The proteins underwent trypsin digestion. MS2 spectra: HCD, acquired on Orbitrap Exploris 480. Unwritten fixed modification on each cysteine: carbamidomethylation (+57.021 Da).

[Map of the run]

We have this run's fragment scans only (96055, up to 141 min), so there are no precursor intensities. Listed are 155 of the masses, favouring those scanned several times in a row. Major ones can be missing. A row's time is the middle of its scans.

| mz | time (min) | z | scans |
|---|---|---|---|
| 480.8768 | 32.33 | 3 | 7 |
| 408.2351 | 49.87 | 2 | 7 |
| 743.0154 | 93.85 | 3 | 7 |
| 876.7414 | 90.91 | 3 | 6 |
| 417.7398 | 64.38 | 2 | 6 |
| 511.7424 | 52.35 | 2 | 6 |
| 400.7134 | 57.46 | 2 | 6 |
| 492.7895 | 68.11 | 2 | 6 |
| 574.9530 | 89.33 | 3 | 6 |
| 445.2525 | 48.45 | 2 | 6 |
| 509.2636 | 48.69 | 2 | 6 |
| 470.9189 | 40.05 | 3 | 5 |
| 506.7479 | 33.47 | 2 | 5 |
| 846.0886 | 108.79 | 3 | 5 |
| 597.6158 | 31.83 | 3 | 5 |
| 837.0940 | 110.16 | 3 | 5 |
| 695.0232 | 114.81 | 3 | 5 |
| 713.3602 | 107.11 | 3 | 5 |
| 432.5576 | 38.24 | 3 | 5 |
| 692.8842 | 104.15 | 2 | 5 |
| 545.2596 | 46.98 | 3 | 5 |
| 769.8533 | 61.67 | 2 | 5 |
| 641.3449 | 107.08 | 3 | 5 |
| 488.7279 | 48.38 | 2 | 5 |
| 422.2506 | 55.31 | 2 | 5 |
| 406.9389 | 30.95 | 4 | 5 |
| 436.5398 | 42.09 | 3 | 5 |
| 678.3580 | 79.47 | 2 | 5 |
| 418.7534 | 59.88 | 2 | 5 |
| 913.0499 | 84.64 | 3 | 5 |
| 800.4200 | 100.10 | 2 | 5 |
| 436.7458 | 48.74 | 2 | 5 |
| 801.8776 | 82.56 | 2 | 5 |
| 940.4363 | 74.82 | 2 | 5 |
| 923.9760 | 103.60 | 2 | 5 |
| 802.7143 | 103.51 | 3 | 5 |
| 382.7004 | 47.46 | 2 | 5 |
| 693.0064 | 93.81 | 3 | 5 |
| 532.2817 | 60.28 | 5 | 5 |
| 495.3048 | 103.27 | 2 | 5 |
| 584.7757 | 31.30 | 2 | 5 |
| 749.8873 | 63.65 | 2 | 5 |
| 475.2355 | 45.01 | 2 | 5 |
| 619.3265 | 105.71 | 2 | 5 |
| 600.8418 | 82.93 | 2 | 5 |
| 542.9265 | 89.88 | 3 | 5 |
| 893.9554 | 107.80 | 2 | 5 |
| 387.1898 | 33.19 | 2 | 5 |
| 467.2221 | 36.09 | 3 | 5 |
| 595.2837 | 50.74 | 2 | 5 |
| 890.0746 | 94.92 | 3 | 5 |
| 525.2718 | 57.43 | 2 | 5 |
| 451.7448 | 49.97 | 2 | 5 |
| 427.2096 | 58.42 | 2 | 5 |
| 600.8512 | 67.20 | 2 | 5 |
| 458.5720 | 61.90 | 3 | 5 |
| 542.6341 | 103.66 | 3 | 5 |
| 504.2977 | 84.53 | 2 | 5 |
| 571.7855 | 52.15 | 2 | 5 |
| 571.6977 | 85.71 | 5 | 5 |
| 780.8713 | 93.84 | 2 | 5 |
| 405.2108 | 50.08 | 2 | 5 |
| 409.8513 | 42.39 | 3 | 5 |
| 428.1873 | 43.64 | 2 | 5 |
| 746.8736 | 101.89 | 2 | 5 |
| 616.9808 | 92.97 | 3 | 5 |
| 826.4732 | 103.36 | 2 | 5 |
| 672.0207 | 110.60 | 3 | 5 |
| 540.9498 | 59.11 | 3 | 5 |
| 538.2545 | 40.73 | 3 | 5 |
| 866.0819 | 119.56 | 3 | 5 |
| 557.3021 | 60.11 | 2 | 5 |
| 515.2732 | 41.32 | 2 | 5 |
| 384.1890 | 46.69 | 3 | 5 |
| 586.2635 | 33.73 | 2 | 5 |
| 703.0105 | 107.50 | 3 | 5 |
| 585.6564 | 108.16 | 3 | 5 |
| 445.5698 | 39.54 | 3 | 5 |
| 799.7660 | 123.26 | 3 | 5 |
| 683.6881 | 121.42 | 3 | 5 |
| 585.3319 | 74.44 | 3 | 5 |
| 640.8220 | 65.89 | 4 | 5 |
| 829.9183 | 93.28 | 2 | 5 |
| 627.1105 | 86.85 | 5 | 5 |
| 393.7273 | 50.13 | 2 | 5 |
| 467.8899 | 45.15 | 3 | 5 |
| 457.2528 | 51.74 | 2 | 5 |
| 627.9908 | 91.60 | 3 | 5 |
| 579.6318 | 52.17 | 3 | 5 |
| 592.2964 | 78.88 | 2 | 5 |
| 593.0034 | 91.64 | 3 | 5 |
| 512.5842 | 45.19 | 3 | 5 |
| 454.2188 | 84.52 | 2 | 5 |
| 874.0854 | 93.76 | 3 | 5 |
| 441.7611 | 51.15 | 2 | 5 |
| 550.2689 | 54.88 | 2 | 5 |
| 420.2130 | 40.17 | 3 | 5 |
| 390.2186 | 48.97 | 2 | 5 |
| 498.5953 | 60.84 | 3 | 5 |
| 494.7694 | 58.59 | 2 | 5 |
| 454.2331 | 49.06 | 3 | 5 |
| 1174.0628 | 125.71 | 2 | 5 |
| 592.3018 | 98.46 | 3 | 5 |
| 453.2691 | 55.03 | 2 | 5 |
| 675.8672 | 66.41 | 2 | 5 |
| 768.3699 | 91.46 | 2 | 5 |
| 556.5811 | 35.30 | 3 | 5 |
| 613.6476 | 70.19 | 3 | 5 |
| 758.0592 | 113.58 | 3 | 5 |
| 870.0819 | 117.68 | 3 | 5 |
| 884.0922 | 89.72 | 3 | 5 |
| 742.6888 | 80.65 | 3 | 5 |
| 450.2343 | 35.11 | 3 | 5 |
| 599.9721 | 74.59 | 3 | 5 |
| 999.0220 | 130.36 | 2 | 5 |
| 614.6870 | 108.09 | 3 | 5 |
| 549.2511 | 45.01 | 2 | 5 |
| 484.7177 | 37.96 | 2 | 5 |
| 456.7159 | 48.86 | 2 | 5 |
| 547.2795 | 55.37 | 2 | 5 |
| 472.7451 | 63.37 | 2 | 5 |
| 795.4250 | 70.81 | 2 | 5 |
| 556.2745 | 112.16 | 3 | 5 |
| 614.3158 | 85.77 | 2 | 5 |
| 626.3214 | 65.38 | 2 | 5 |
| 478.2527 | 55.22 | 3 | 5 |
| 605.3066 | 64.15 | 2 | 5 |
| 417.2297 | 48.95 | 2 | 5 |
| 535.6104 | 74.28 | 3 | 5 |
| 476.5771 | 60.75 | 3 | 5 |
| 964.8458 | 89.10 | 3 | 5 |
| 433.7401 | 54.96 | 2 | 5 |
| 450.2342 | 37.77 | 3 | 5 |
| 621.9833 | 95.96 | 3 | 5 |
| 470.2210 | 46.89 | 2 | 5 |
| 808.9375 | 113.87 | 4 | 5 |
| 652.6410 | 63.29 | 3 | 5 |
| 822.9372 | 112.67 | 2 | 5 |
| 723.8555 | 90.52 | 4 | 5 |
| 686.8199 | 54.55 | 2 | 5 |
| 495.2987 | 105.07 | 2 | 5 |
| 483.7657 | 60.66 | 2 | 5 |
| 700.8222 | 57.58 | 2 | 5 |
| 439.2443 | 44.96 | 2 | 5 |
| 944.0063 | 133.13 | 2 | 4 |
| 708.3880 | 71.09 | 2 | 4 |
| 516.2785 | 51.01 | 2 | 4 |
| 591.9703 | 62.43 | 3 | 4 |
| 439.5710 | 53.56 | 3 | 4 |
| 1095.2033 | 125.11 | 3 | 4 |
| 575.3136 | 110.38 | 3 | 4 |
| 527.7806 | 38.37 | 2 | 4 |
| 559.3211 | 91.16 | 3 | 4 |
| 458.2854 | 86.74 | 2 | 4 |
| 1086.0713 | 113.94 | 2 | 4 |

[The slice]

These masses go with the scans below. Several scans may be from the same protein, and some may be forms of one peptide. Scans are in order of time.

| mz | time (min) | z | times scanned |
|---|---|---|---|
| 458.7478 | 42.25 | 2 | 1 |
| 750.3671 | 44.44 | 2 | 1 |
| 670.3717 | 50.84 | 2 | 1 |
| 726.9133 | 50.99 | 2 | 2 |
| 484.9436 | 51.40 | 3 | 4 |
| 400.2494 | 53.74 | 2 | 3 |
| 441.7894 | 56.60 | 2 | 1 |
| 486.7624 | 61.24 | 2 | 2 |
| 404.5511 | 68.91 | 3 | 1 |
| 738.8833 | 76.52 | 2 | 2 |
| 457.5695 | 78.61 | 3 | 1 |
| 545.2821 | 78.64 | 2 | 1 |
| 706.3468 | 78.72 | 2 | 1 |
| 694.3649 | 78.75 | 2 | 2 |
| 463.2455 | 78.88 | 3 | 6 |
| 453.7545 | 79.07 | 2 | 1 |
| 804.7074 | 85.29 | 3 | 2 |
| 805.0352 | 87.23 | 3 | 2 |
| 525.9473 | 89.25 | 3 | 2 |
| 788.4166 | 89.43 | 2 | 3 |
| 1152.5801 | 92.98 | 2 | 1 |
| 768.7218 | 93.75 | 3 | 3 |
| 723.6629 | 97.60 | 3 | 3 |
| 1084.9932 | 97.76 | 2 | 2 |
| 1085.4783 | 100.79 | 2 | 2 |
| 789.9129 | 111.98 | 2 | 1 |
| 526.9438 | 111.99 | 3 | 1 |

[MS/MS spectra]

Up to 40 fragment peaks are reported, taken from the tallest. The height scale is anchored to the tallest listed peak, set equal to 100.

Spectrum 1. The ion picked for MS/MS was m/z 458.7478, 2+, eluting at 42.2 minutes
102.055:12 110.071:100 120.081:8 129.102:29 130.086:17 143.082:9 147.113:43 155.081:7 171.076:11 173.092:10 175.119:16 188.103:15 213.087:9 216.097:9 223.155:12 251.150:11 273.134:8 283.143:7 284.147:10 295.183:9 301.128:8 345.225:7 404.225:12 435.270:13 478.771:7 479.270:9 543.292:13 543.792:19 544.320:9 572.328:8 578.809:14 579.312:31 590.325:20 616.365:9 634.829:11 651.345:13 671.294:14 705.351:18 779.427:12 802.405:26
Ions assigned: 110.071 immonium H; 147.113 y1; 129.102 y1-18; 130.086 y1-17; 779.427 y7; 616.365 y6; 301.128 b2; 273.134 a2
Possible sequences: {"HYADLAVK": "good"}

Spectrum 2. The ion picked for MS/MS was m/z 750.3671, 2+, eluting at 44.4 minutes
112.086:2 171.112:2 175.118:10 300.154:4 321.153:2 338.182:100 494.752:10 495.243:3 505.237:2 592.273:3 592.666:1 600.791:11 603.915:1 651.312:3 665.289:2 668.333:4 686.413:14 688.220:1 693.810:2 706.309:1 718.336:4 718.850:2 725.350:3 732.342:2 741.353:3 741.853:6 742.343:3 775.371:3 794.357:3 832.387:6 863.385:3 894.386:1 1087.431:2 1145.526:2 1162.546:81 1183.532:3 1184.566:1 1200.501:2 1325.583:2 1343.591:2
Ions assigned: none made
Possible sequences: unassigned

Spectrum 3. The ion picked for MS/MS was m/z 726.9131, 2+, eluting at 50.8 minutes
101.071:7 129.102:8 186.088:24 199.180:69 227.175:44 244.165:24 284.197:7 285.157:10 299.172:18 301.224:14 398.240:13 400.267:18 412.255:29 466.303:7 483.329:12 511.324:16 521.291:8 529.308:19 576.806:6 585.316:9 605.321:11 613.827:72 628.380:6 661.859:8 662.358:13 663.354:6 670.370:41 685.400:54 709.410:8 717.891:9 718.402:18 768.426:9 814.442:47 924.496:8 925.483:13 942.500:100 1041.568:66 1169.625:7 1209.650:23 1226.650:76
Ions assigned: 942.500 y8; 1226.650 y11; 613.827 y11(2+); 199.180 a2; 1041.568 y9; 685.400 y6; 814.442 y7; 227.175 b2; 670.370 y12(2+); 412.255 b4; 244.165 y2; 186.088 int. GQ; 1209.650 b11; 529.308 y4; 299.172 int. LGQ; 718.402 prec-17(2+); 400.267 y3; 511.324 b5; 398.240 int. LGQV; 662.358 y12-17(2+) M+1; 483.329 a5; 285.157 int. GQV; 768.426 b7; 585.316 y10(2+); 129.102 y1-18; 661.859 y12-17(2+); 924.496 y8-18; 521.291 y9(2+); 284.197 b3; 1169.625 y10; 101.071 immonium Q; 576.806 y10-17(2+); 628.380 y5
Possible sequences: {"ILGQVQEGVERPK": "firm"}

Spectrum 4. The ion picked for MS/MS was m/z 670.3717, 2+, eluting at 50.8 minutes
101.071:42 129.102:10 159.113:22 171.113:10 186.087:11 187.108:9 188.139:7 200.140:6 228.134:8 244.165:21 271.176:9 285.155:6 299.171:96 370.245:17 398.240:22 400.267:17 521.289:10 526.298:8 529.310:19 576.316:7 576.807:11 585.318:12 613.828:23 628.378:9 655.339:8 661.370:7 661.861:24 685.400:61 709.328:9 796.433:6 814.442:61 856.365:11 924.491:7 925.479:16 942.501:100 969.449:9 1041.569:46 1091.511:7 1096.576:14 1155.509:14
Compared with scan 3, this peptide measures about 113.08 Da lighter. Shared peaks include that scan's y5, y6, y7, y8, y9, y9(2+), y10(2+) and y11(2+). Moved by the same mass: scan 3's b3 to 171.113 (b2 here), b4 to 299.171 (b3 here), b5 to 398.240 (b4 here), b7 to 655.339 (b6 here), b11 to 1096.576 (b10 here).
Ions assigned: 942.501 y8; 299.171 b3; 685.400 y6; 814.442 y7; 1041.569 y9; 101.071 immonium Q; 661.861 prec-17(2+); 613.828 y11(2+); 398.240 b4; 244.165 y2; 529.310 y4; 400.267 y3; 370.245 a4; 925.479 y8-17; 1096.576 b10; 585.318 y10(2+); 576.807 y10-17(2+); 186.087 int. GQ; 171.113 b2; 521.289 y9(2+); 129.102 y1-18; 628.378 y5; 271.176 a3; 655.339 b6; 228.134 int. QV; 526.298 b5; 661.370 prec-18(2+); 576.316 y10-18(2+); 924.491 y8-18; 285.155 int. GQV; 200.140 int. QV-28; 796.433 y7-18
Possible sequences: {"LGQVQEGVERPK": "firm"}

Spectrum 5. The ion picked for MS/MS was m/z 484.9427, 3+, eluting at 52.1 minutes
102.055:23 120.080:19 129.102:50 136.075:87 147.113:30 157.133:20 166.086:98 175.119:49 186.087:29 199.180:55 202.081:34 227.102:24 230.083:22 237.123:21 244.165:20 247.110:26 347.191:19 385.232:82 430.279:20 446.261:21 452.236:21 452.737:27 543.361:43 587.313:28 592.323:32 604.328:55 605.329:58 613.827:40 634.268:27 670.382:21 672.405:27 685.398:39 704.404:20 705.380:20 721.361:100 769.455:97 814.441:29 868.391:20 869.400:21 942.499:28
The same neutral mass as scan 3, at another charge. Shared peaks include scan 3's y2, y6, y7, y8 and y11(2+).
Ions assigned: 605.329 b11(2+); 199.180 a2; 129.102 y1-18; 613.827 y11(2+); 685.398 y6; 147.113 y1; 814.441 y7; 942.499 y8; 102.055 immonium E; 244.165 y2
Possible sequences: {"ILGQVQEGVERPK": "firm"}

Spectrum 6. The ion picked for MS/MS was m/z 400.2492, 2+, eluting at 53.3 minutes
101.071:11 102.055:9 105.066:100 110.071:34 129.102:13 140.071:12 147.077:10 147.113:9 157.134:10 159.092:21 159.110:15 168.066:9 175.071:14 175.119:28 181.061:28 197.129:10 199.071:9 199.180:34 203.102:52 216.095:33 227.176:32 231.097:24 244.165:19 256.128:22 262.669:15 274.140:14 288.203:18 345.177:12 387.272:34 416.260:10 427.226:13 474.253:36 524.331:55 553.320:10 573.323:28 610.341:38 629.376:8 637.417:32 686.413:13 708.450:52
Ions assigned: 474.253 y4; 199.180 a2; 227.176 b2; 573.323 y5; 129.102 y1-18; 686.413 y6; 147.113 y1; 102.055 immonium E
Possible sequences: {"ILVPTEK": "good"}
Apparently also in the isolation window: SQSSVALHVLR (3+), giving 175.119 y1; 288.203 y2; 387.272 y3; 524.331 y4; 637.417 y5; 708.450 y6

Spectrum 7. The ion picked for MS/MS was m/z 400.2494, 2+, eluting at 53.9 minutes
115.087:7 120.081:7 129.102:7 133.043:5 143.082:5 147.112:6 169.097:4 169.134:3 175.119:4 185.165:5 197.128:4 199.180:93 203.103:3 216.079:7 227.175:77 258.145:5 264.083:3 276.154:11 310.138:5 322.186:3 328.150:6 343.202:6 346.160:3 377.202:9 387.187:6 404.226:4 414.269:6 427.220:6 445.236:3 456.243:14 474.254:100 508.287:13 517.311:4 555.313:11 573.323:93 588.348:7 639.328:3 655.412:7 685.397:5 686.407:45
The same precursor as scan 6. Shared peaks include that scan's b2, y1, y4, y5 and y6.
Ions assigned: 474.254 y4; 199.180 a2; 573.323 y5; 227.175 b2; 686.407 y6; 456.243 y4-18; 555.313 y5-18; 276.154 y2; 377.202 y3; 129.102 y1-18; 427.220 int. VPTE; 328.150 int. PTE; 147.112 y1; 258.145 y2-18; 310.138 int. PTE-18; 197.128 int. VP; 169.134 int. VP-28
Possible sequences: {"ILVPTEK": "firm"}

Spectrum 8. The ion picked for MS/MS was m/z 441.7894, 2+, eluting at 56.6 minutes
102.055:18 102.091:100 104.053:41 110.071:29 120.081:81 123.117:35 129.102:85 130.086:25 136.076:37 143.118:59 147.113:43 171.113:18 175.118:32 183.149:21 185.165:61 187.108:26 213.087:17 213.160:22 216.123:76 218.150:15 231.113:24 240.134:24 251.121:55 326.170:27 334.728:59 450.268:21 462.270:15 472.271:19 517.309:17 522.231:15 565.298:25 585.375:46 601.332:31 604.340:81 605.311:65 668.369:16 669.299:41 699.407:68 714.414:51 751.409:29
Ions assigned: none made
Possible sequences: not identified

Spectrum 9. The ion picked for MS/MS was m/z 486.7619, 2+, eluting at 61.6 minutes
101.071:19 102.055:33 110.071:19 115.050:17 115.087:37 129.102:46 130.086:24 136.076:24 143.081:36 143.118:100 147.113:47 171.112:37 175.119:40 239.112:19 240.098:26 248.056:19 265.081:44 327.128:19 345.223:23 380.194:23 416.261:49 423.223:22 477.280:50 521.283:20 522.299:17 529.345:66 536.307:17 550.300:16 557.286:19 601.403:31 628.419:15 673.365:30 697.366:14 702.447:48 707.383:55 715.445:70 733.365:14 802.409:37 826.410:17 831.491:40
Ions assigned: 143.118 a2; 147.113 y1; 129.102 y1-18; 802.409 y6; 171.112 b2; 102.055 immonium E; 673.365 y5; 130.086 y1-17; 380.194 int. LEH; 423.223 y3; 110.071 immonium H; 826.410 b7; 536.307 y4; 550.300 b5; 697.366 b6
Possible sequences: {"GLEHLFEK": "firm"}

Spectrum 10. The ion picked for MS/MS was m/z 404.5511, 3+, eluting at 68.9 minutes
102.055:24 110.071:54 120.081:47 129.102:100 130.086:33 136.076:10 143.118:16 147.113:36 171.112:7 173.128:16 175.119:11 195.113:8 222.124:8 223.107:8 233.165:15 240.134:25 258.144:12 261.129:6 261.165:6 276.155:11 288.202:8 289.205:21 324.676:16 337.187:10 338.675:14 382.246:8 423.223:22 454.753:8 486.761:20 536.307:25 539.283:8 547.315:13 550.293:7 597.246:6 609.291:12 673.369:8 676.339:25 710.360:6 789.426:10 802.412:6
Relative to scan 9, this peptide measures about 239.12 Da heavier. Recurring here: that scan's y1, y3, y4, y5 and y6. Shifted by that mass: scan 9's b5 to 789.426 (b7 here).
Ions assigned: 129.102 y1-18; 110.071 immonium H; 120.081 immonium F; 147.113 y1; 130.086 y1-17; 676.339 b6; 536.307 y4; 240.134 b2; 102.055 immonium E; 423.223 y3; 486.761 y8(2+); 143.118 int. GL-28; 338.675 b6(2+); 258.144 y2-18; 276.155 y2; 337.187 y5(2+); 789.426 b7; 539.283 b5; 222.124 b2-18; 223.107 b2-17; 673.369 y5; 171.112 int. GL; 802.412 y6
Possible sequences: {"(-17.03)-QKGLEHLFEK": "firm"}

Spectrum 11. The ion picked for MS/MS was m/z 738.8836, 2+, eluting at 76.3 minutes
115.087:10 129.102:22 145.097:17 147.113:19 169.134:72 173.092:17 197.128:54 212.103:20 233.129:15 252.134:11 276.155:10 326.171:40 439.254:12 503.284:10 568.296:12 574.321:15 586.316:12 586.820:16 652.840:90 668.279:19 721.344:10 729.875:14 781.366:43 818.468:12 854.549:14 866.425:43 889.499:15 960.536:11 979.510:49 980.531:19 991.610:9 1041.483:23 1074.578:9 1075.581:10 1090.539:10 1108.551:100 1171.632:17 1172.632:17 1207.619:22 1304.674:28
Ions assigned: 1108.551 y9; 652.840 y11(2+); 169.134 int. PV-28; 197.128 int. PV; 979.510 y8; 866.425 y7; 326.171 int. PVE; 1304.674 y11; 1207.619 y10; 129.102 y1-18; 147.113 y1; 145.097 a2; 173.092 b2; 574.321 y5; 729.875 prec-18(2+); 439.254 int. PVEL; 568.296 int. PVELE; 252.134 b3-18; 276.155 y2; 1090.539 y9-18; 503.284 y4
Possible sequences: {"ATPVELEYAQVEK": "firm"}
Apparently also in the isolation window: AGECHLIPYPNAADVSELKK (3+), giving 668.279 b6; 781.366 b7; 889.499 y8; 960.536 y9; 1041.483 b9; 1074.578 y10; 1171.632 y11

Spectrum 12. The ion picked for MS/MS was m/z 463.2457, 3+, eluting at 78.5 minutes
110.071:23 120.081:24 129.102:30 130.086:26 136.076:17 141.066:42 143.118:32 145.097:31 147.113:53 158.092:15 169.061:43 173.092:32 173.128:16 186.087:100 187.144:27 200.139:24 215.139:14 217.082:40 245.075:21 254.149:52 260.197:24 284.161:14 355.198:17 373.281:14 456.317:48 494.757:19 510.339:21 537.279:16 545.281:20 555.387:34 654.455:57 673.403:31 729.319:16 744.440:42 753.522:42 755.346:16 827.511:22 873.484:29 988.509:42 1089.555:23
Ions assigned: 186.087 b2; 147.113 y1; 169.061 b2-17; 744.440 y6; 988.509 y8; 217.082 int. TD; 673.403 y5; 129.102 y1-18; 873.484 y7; 187.144 y3(2+); 130.086 y1-17; 260.197 y2; 1089.555 y9; 110.071 immonium H; 245.075 int. DE; 510.339 y4; 545.281 y9(2+); 494.757 y8(2+); 136.076 immonium Y; 158.092 a2; 215.139 int. LT; 373.281 y3
Possible sequences: {"ANLTDEAYHLIK": "firm"}
Apparently also in the isolation window: ATVVVPVLK (2+), giving 173.092 b2; 456.317 y4; 555.387 y5; 654.455 y6; 753.522 y7

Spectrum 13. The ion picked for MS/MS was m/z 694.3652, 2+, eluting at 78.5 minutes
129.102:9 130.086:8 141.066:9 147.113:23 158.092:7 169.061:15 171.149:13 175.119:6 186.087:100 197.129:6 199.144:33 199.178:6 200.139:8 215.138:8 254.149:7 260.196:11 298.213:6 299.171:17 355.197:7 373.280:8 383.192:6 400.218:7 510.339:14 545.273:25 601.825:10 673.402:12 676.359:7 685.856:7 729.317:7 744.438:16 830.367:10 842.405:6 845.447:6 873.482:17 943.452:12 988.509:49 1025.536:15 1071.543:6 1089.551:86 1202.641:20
Same neutral mass as scan 12, at another charge and at about the same time. The peaks in common include that scan's y2, y3, y4, y5, y6, y7, y8 and y9.
Ions assigned: 186.087 b2; 1089.551 y9; 988.509 y8; 147.113 y1; 1202.641 y10; 299.171 b3; 873.482 y7; 744.438 y6; 169.061 b2-17; 510.339 y4; 673.402 y5; 260.196 y2; 601.825 y10(2+); 129.102 y1-18; 373.280 y3; 215.138 int. LT; 130.086 y1-17; 158.092 a2; 685.856 prec-17(2+); 400.218 b4; 383.192 b4-17; 197.129 int. LT-18; 1071.543 y9-18
Possible sequences: {"ANLTDEAYHLIK": "firm"}

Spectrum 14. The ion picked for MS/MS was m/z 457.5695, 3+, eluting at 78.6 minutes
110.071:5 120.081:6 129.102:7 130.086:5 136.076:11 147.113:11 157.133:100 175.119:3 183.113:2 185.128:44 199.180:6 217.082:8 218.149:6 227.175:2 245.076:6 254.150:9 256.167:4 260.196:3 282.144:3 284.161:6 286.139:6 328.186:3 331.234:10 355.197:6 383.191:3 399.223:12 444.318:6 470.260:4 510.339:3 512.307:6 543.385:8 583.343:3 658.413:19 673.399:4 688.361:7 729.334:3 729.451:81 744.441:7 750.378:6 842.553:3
Ions assigned: 136.076 immonium Y; 147.113 y1; 254.150 a3; 744.441 y6; 129.102 y1-18; 355.197 a4; 110.071 immonium H; 130.086 y1-17; 673.399 y5; 260.196 y2; 510.339 y4; 383.191 b4; 282.144 b3
Possible sequences: {"AN(-17.03)LTDEAYHLIK": "speculative"}

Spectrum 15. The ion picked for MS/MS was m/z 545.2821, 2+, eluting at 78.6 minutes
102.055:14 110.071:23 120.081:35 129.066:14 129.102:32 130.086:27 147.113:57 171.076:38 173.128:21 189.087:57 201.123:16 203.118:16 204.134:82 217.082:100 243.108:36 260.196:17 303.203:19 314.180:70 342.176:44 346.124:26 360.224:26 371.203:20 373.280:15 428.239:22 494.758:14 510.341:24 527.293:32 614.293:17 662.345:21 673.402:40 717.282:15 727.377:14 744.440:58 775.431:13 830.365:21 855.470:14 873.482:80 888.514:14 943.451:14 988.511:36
Compared with scan 12, the neutral mass is about 298.17 Da lighter. The peaks in common include that scan's y2, y3, y4, y5, y6, y7, y8 and y8(2+).
Ions assigned: 217.082 b2; 873.482 y7; 744.440 y6; 189.087 a2; 147.113 y1; 673.402 y5; 988.511 y8; 527.293 int. YHLI; 129.102 y1-18; 130.086 y1-17; 346.124 b3; 510.341 y4; 110.071 immonium H; 428.239 y7-18(2+); 830.365 b7; 260.196 y2; 717.282 b6; 373.280 y3; 102.055 immonium E; 494.758 y8(2+); 855.470 y7-18; 943.451 b8
Possible sequences: {"TDEAYHLIK": "firm"}

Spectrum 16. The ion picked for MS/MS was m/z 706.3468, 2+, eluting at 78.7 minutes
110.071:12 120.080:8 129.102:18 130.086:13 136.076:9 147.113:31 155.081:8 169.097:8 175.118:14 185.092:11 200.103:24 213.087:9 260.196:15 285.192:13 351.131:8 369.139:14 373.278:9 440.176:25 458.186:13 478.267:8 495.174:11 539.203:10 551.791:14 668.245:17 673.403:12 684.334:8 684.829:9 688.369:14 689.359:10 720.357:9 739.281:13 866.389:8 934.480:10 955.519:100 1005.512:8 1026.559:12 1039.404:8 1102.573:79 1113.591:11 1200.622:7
Compared with scan 13, the neutral mass is about 23.96 Da heavier. The peaks in common include that scan's y1, y2, y3 and y5.
Ions assigned: 147.113 y1; 129.102 y1-18; 668.245 b6; 260.196 y2; 739.281 b7; 130.086 y1-17; 673.403 y5; 110.071 immonium H; 539.203 b5; 136.076 immonium Y; 373.278 y3; 1039.404 b9
Possible sequences: {"ANLTDEAYHLIK with an aluminium ion in place of three protons (+23.958 Da); the site is not settled": "good"}

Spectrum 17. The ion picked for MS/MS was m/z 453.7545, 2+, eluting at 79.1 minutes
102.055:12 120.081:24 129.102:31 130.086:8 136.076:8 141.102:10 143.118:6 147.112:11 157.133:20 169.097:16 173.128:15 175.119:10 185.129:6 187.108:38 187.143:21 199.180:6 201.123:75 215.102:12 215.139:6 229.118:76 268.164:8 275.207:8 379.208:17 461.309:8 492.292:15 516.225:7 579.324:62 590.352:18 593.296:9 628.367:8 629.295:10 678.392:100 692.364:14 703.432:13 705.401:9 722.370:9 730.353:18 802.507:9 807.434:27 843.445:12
Ions assigned: 678.392 y6; 229.118 b2; 201.123 a2; 579.324 y5; 187.108 int. VS; 807.434 y7; 120.081 immonium F; 379.208 y3; 169.097 int. VS-18; 492.292 y4; 102.055 immonium E; 175.119 y1
Possible sequences: {"VEVSIFGR": "firm"}
Apparently also in the isolation window: TIRPM(+15.99)DLPAVIESVKK (4+), giving 147.112 y1; 215.139 b2; 275.207 y2; 461.309 y4; 590.352 y5; 703.432 y6; 730.353 b6; 802.507 y7

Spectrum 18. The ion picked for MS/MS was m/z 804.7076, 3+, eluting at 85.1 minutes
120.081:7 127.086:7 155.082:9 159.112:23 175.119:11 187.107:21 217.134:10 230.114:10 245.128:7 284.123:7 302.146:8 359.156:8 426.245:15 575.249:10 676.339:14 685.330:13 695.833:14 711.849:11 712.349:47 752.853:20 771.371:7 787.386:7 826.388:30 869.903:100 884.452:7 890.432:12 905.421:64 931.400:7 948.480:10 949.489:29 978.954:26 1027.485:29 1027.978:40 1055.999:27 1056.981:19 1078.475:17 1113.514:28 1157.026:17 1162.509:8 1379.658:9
Ions assigned: 869.903 y15(2+); 905.421 y16(2+); 826.388 y14(2+); 1027.485 y18(2+); 1113.514 y20(2+); 1055.999 y19(2+); 978.954 y17(2+); 159.112 a2; 187.107 b2; 752.853 y13(2+); 1157.026 y21(2+); 695.833 y12(2+); 676.339 y5; 890.432 y7; 175.119 y1; 155.082 int. GP; 1162.509 b12-18; 359.156 b4; 127.086 int. GP-28; 120.081 immonium F; 284.123 b3-18; 245.128 y2-17
Possible sequences: {"VSDGPFASFNGTVQDVDEERSR": "firm"}

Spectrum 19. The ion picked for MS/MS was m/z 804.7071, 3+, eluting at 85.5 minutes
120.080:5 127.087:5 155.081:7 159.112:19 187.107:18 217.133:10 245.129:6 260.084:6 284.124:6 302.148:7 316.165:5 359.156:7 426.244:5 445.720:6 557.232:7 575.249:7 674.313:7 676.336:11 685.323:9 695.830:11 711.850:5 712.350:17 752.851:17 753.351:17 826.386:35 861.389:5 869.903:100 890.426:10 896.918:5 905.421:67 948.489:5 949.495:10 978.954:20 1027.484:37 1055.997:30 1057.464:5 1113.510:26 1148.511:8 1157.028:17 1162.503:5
The same precursor as scan 18 and at about the same time. Recurring here: that scan's y14(2+), y15(2+), y16(2+), y17(2+), y18(2+), y19(2+), y20(2+) and y21(2+).
Ions assigned: 869.903 y15(2+); 905.421 y16(2+); 1027.484 y18(2+); 826.386 y14(2+); 1055.997 y19(2+); 1113.510 y20(2+); 978.954 y17(2+); 159.112 a2; 187.107 b2; 753.351 y13(2+) M+1; 1157.028 y21(2+); 752.851 y13(2+); 695.830 y12(2+); 676.336 y5; 890.426 y7; 217.133 int. PF-28; 1148.511 y21-17(2+); 302.148 int. GPF; 359.156 b4; 155.081 int. GP; 674.313 b7; 284.124 b3-18; 445.720 y7(2+); 245.129 int. PF; 861.389 y15-17(2+); 120.080 immonium F; 127.087 int. GP-28; 316.165 int. PFA
Possible sequences: {"VSDGPFASFNGTVQDVDEERSR": "firm"}

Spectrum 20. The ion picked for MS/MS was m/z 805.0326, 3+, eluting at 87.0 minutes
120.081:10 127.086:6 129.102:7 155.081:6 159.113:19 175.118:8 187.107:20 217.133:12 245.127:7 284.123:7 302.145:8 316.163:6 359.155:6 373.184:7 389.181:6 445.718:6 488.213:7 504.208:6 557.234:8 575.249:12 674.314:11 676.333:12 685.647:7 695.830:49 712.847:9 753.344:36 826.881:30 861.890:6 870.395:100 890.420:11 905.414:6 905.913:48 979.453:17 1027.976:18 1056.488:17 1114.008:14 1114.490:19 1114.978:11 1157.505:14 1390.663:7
Relative to scan 18, the neutral mass is about 0.97 Da heavier. The peaks in common include scan 18's b2, b4, y1, y5, y7 and y12(2+). Shifted by that mass, divided by the ion's charge: that scan's y13(2+) to 753.344, y14(2+) to 826.881, y15(2+) to 870.395, y16(2+) to 905.913, y17(2+) to 979.453.
Ions assigned: 870.395 y15(2+); 695.830 y12(2+); 905.913 y16(2+); 753.344 y13(2+); 826.881 y14(2+); 187.107 b2; 159.113 a2; 1027.976 y18(2+); 979.453 y17(2+); 1056.488 y19(2+); 1114.008 y20(2+); 1157.505 y21(2+); 676.333 y5; 674.314 b7; 890.420 y7; 120.081 immonium F; 175.118 y1; 245.127 y2-17; 284.123 b3-18; 1390.663 y12; 373.184 int. ERS; 316.163 int. PFA; 359.155 b4; 445.718 y7(2+); 155.081 int. GP; 861.890 y15-17(2+); 127.086 int. GP-28
Possible sequences: {"VSDGPFASFN(+0.98)GTVQDVDEERSR": "firm"}

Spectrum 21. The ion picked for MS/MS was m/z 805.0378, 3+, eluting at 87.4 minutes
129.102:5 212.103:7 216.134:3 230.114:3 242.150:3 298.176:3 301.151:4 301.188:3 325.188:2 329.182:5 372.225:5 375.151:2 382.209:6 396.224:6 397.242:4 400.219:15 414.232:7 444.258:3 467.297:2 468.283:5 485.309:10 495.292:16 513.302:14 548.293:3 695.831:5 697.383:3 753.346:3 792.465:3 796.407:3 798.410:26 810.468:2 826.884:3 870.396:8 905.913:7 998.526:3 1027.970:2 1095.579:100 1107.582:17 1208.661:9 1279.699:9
Same precursor as scan 20 and at about the same time. Recurring here: that scan's y12(2+), y13(2+), y14(2+), y15(2+), y16(2+) and y18(2+).
Ions assigned: 870.396 y15(2+); 905.913 y16(2+); 695.831 y12(2+); 753.346 y13(2+); 826.884 y14(2+); 1027.970 y18(2+)
Possible sequences: {"VSDGPFASFN(+0.98)GTVQDVDEERSR": "good"}

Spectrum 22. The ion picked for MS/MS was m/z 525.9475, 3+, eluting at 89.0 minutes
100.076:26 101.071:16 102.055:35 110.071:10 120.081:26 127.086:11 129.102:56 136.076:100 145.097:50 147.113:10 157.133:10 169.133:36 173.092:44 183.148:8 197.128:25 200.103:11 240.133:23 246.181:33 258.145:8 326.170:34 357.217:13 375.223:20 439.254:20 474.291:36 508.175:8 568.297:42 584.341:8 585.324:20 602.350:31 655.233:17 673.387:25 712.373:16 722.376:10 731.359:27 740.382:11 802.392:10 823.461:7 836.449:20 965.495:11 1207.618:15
Compared with scan 11, this peptide measures about 99.07 Da heavier. Recurring here: that scan's b2. Moved by the same mass: that scan's y1 to 246.181 (y2 here), y2 to 375.223 (y3 here), y4 to 602.350 (y5 here), y5 to 673.387 (y6 here), y7 to 965.495 (y8 here).
Ions assigned: 136.076 immonium Y; 145.097 a2; 173.092 b2; 568.297 int. PVELE; 169.133 int. PV-28; 474.291 y4; 102.055 immonium E; 326.170 int. PVE; 246.181 y2; 602.350 y5; 731.359 int. PVELEY; 100.076 y1-18; 673.387 y6; 197.128 int. PV; 240.133 int. EK-18; 836.449 y7; 585.324 y5-17; 375.223 y3; 439.254 int. PVEL; 101.071 immonium Q; 1207.618 y10; 357.217 y3-18; 740.382 b7; 200.103 int. AQ; 965.495 y8; 722.376 b7-18; 584.341 y5-18; 258.145 int. EK
Possible sequences: {"ATPVELEYAQVEKV": "firm"}

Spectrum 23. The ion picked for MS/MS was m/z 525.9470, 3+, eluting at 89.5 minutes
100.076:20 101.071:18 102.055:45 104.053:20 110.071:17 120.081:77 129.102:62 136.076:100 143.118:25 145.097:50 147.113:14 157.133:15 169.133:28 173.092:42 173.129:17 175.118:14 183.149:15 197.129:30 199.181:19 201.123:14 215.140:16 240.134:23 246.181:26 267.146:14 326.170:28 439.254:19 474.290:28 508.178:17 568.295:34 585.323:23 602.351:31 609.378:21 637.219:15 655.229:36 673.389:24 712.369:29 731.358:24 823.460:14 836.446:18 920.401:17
Same precursor as scan 22 and at about the same time. Shared peaks include scan 22's b2, y2, y4, y5, y6 and y7.
Ions assigned: 136.076 immonium Y; 145.097 a2; 102.055 immonium E; 173.092 b2; 568.295 int. PVELE; 602.351 y5; 474.290 y4; 326.170 int. PVE; 246.181 y2; 673.389 y6; 731.358 int. PVELEY; 585.323 y5-17; 100.076 y1-18; 439.254 int. PVEL; 836.446 y7; 101.071 immonium Q
Possible sequences: {"ATPVELEYAQVEKV": "good"}

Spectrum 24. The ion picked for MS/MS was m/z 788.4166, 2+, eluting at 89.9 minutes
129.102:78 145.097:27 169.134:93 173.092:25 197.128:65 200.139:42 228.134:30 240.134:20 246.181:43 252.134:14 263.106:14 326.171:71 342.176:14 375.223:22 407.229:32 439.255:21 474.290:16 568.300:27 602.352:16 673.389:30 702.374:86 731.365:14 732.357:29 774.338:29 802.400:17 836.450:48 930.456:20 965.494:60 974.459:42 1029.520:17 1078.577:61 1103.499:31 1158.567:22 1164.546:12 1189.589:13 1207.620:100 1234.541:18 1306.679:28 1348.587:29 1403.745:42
The same neutral mass as scan 23, at another charge and at about the same time. The peaks in common include scan 23's b2, y2, y4, y5, y6 and y7.
Ions assigned: 1207.620 y10; 169.134 int. PV-28; 702.374 y12(2+); 326.171 int. PVE; 197.128 int. PV; 1078.577 y9; 965.494 y8; 836.450 y7; 246.181 y2; 1403.745 y12; 673.389 y6; 1306.679 y11; 145.097 a2; 568.300 int. PVELE; 173.092 b2; 375.223 y3; 439.255 int. PVEL; 474.290 y4; 602.352 y5; 731.365 int. PVELEY; 252.134 b3-18
Possible sequences: {"ATPVELEYAQVEKV": "firm"}
Apparently also in the isolation window: NLNMESIYEYGSR (2+), giving 228.134 b2; 342.176 b3; 774.338 y6; 974.459 y8; 1103.499 y9; 1234.541 y10; 1348.587 y11

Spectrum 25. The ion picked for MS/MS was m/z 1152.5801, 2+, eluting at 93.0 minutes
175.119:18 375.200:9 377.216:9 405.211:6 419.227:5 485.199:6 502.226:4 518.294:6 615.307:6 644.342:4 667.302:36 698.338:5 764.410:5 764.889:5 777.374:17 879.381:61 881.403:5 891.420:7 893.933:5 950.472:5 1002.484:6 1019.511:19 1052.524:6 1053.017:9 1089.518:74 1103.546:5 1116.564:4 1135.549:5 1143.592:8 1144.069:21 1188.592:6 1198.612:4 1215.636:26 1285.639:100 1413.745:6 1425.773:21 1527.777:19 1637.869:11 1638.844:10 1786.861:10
Ions assigned: 1285.639 y11; 1089.518 y9; 879.381 y7; 667.302 y5; 1215.636 b12; 1425.773 b14; 1144.069 prec-17(2+); 1019.511 b10; 1527.777 y13; 175.119 y1; 777.374 b8; 1786.861 y16; 375.200 y3; 377.216 a4; 1053.017 y19(2+) M+1; 891.420 b9; 1002.484 b10-17; 1413.745 y12; 518.294 b5; 405.211 b4; 1188.592 y10; 1052.524 y19(2+); 893.933 y16(2+); 950.472 y17(2+); 419.227 int. TGFL; 1198.612 b12-17; 1116.564 b11; 644.342 b7-18
Possible sequences: {"VTGFLGSDNKPVPIPDYEAER": "firm"}

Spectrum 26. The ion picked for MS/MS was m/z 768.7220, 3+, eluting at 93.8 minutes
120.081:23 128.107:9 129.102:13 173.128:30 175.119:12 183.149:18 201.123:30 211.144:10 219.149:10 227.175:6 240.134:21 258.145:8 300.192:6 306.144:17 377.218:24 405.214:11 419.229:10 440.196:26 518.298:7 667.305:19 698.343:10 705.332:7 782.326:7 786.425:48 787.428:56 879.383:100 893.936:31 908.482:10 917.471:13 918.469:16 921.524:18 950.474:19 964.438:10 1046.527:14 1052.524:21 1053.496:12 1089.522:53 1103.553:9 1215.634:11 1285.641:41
The same neutral mass as scan 25, at another charge. The peaks in common include scan 25's y1, y5, y7, y9, y11, y16(2+), y17(2+) and y19(2+).
Ions assigned: 879.383 y7; 1089.522 y9; 1285.641 y11; 893.936 y16(2+); 201.123 b2; 173.128 a2; 440.196 y7(2+); 377.218 a4; 120.081 immonium F; 1052.524 y19(2+); 240.134 b3-18; 667.305 y5; 950.474 y17(2+); 183.149 int. PI-28; 306.144 int. TGF; 175.119 y1; 405.214 b4; 1215.634 b12; 419.229 int. TGFL; 211.144 int. PI; 258.145 b3; 518.298 b5; 782.326 y6
Possible sequences: {"VTGFLGSDNKPVPIPDYEAER": "firm"}

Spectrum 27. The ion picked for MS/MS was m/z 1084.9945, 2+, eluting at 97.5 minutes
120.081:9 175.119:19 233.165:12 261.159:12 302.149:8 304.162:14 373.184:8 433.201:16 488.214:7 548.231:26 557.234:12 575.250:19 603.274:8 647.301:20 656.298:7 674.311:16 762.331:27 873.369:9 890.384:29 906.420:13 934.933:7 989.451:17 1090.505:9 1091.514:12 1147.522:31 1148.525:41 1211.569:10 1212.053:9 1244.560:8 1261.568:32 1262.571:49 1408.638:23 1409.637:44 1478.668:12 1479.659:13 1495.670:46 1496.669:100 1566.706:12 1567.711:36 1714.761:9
Relative to scan 19, this peptide measures about 243.13 Da lighter. The peaks in common include scan 19's b7. Moved by the same mass: that scan's y5 to 433.201 (y3 here), y7 to 647.301 (y5 here).
Ions assigned: 1262.571 b13-17; 1495.670 y13; 1148.525 y10 M+1; 1261.568 y11; 1147.522 y10; 890.384 y7; 762.331 y6; 548.231 y4; 1408.638 y12; 647.301 y5; 175.119 y1; 989.451 y8; 674.311 b7; 433.201 y3; 304.162 y2; 1566.706 y14; 1091.514 y9 M+1; 1090.505 y9; 873.369 y7-17; 120.081 immonium F; 302.149 int. GPF; 373.184 int. GPFA; 603.274 b6; 656.298 b7-18
Possible sequences: {"VSDGPFASFNGTVQDVDEER": "firm"}

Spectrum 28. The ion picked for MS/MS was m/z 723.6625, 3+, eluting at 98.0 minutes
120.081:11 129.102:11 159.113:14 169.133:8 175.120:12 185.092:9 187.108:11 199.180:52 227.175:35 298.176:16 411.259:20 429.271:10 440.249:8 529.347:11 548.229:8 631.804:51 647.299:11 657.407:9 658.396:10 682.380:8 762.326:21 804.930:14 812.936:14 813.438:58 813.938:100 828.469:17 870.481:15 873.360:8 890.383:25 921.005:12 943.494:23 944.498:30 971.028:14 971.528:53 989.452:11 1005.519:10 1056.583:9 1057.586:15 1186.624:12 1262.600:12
Same neutral mass as scan 27, at another charge and at about the same time. The peaks in common include that scan's y1, y4, y5, y6, y7 and y8.
Ions assigned: 890.383 y7; 762.326 y6; 159.113 a2; 175.120 y1; 647.299 y5; 989.452 y8; 120.081 immonium F; 187.108 b2; 548.229 y4; 873.360 y7-17
Possible sequences: {"VSDGPFASFNGTVQDVDEER": "good"}

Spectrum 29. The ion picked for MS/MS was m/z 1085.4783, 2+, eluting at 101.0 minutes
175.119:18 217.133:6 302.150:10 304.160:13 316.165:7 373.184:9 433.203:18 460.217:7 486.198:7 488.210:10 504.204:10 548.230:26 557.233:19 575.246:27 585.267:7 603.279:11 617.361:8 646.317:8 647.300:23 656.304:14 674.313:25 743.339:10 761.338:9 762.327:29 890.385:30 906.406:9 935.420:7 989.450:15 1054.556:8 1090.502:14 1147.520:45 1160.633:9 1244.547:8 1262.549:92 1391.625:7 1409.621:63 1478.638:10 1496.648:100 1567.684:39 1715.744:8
Relative to scan 27, the neutral mass is about 0.97 Da heavier. The peaks in common include scan 27's y3, y4, y5, y6, y7, y8, y9 and y10. Shifted by that mass: scan 27's y11 to 1262.549, y12 to 1409.621, y13 to 1496.648, y14 to 1567.684.
Ions assigned: 1496.648 y13; 1262.549 y11; 1409.621 y12; 1147.520 y10; 1567.684 y14; 890.385 y7; 762.327 y6; 548.230 y4; 674.313 b7; 647.300 y5; 175.119 y1; 433.203 y3; 989.450 y8; 1090.502 y9; 656.304 b7-18; 304.160 y2; 603.279 b6; 743.339 b8-18; 1478.638 y13-18; 302.150 int. GPF; 373.184 int. GPFA; 906.406 y16(2+); 761.338 b8; 646.317 a7; 1244.547 y11-18; 1391.625 b14-17; 585.267 b6-18; 316.165 int. PFA
Possible sequences: {"VSDGPFASFN(+0.98)GTVQDVDEER": "firm"}

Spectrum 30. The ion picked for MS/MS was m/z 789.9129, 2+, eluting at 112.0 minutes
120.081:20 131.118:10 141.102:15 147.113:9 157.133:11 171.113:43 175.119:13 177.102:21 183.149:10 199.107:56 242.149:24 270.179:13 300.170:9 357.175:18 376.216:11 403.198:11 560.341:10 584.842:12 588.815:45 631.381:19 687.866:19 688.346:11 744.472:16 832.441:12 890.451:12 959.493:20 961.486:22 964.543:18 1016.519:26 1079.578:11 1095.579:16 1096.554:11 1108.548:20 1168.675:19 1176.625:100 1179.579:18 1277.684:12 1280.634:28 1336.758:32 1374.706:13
Ions assigned: 1176.625 y12; 199.107 int. PT; 588.815 y12(2+); 171.113 int. PT-28; 177.102 a2; 120.081 immonium F; 687.866 y14(2+); 631.381 y7; 964.543 y10; 744.472 y8; 1374.706 y14; 1277.684 y13; 376.216 y4; 1079.578 y11; 403.198 b4; 560.341 y6; 147.113 y1
Possible sequences: {"GFPTPDGYIAAIAASK": "firm"}

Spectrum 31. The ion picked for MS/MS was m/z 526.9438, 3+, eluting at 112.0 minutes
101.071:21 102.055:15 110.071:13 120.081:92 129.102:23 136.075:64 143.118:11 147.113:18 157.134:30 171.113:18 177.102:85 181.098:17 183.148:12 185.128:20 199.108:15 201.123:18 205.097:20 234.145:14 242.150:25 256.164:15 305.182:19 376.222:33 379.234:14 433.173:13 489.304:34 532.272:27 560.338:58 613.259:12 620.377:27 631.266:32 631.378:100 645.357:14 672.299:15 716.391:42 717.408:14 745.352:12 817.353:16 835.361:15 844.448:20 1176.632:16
Same neutral mass as scan 30, in a different charge state and at about the same time. Recurring here: scan 30's y1, y4, y6, y7 and y12.
Ions assigned: 631.378 y7; 120.081 immonium F; 177.102 a2; 136.075 immonium Y; 560.338 y6; 489.304 y5; 376.222 y4; 157.134 int. IA-28; 129.102 y1-18; 205.097 b2; 185.128 int. IA; 305.182 y3; 171.113 int. PT-28; 147.113 y1; 181.098 int. PT-18; 817.353 b8-18; 1176.632 y12; 672.299 b7; 199.108 int. PT; 835.361 b8; 256.164 int. IAA; 234.145 y2; 433.173 int. PDGY
Possible sequences: {"GFPTPDGYIAAIAASK": "firm"}

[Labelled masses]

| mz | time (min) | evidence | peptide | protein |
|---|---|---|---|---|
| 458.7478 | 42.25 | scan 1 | HYADLAVK | stbB |
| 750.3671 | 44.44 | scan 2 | unassigned | - |
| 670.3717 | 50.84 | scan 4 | LGQVQEGVERPK | nusG |
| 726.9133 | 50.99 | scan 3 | ILGQVQEGVERPK | nusG |
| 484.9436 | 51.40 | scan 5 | ILGQVQEGVERPK | nusG |
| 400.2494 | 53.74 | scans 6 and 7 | ILVPTEK | nusG |
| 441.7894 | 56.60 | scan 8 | unassigned | - |
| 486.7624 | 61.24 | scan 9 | GLEHLFEK | nusG |
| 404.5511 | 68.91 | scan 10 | (-17.03)-QKGLEHLFEK | nusG |
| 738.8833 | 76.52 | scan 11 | ATPVELEYAQVEK | nusG |
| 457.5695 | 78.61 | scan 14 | AN(-17.03)LTDEAYHLIK (only a guess) | nusG, if the peptide is right |
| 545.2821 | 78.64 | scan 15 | TDEAYHLIK | nusG |
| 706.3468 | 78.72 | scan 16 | ANLTDEAYHLIK and an aluminium ion in place of three protons (+23.958 Da), position not fixed by the fragments | nusG |
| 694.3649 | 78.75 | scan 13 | ANLTDEAYHLIK | nusG |
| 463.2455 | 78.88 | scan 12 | ANLTDEAYHLIK | nusG |
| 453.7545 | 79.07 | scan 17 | VEVSIFGR | nusG |
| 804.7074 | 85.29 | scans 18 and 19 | VSDGPFASFNGTVQDVDEERSR | nusG |
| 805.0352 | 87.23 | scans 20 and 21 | VSDGPFASFN(+0.98)GTVQDVDEERSR | nusG |
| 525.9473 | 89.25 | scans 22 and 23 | ATPVELEYAQVEKV | nusG |
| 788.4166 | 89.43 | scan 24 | ATPVELEYAQVEKV | nusG |
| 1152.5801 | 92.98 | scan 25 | VTGFLGSDNKPVPIPDYEAER | nusG |
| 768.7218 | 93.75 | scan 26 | VTGFLGSDNKPVPIPDYEAER | nusG |
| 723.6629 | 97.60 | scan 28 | VSDGPFASFNGTVQDVDEER | nusG |
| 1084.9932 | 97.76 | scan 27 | VSDGPFASFNGTVQDVDEER | nusG |
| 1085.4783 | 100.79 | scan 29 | VSDGPFASFN(+0.98)GTVQDVDEER | nusG |
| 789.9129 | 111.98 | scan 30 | GFPTPDGYIAAIAASK | stbB |
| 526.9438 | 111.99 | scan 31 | GFPTPDGYIAAIAASK | stbB |

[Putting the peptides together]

- Scans 1, 30 and 31: 2 peptides of Ribonuclease VapC (stbB, Q1M527, Rhizobium johnstonii). These scans cover residues 84-91 and 98-113 of its 141 residues.
- Scans 3, 4, 5, 6, 7, 9, 10, 11, 12, 13, 15, 16, 17, 18, 19, 20, 21, 22, 23, 24, 25, 26, 27, 28 and 29: 13 peptides of Transcription termination/antitermination protein NusG (nusG, Q1MIF5, Rhizobium johnstonii). These scans cover residues 28-44, 69-80, 85-118, 131-152 and 155-176 of its 176 residues. Scan 14 may belong here too.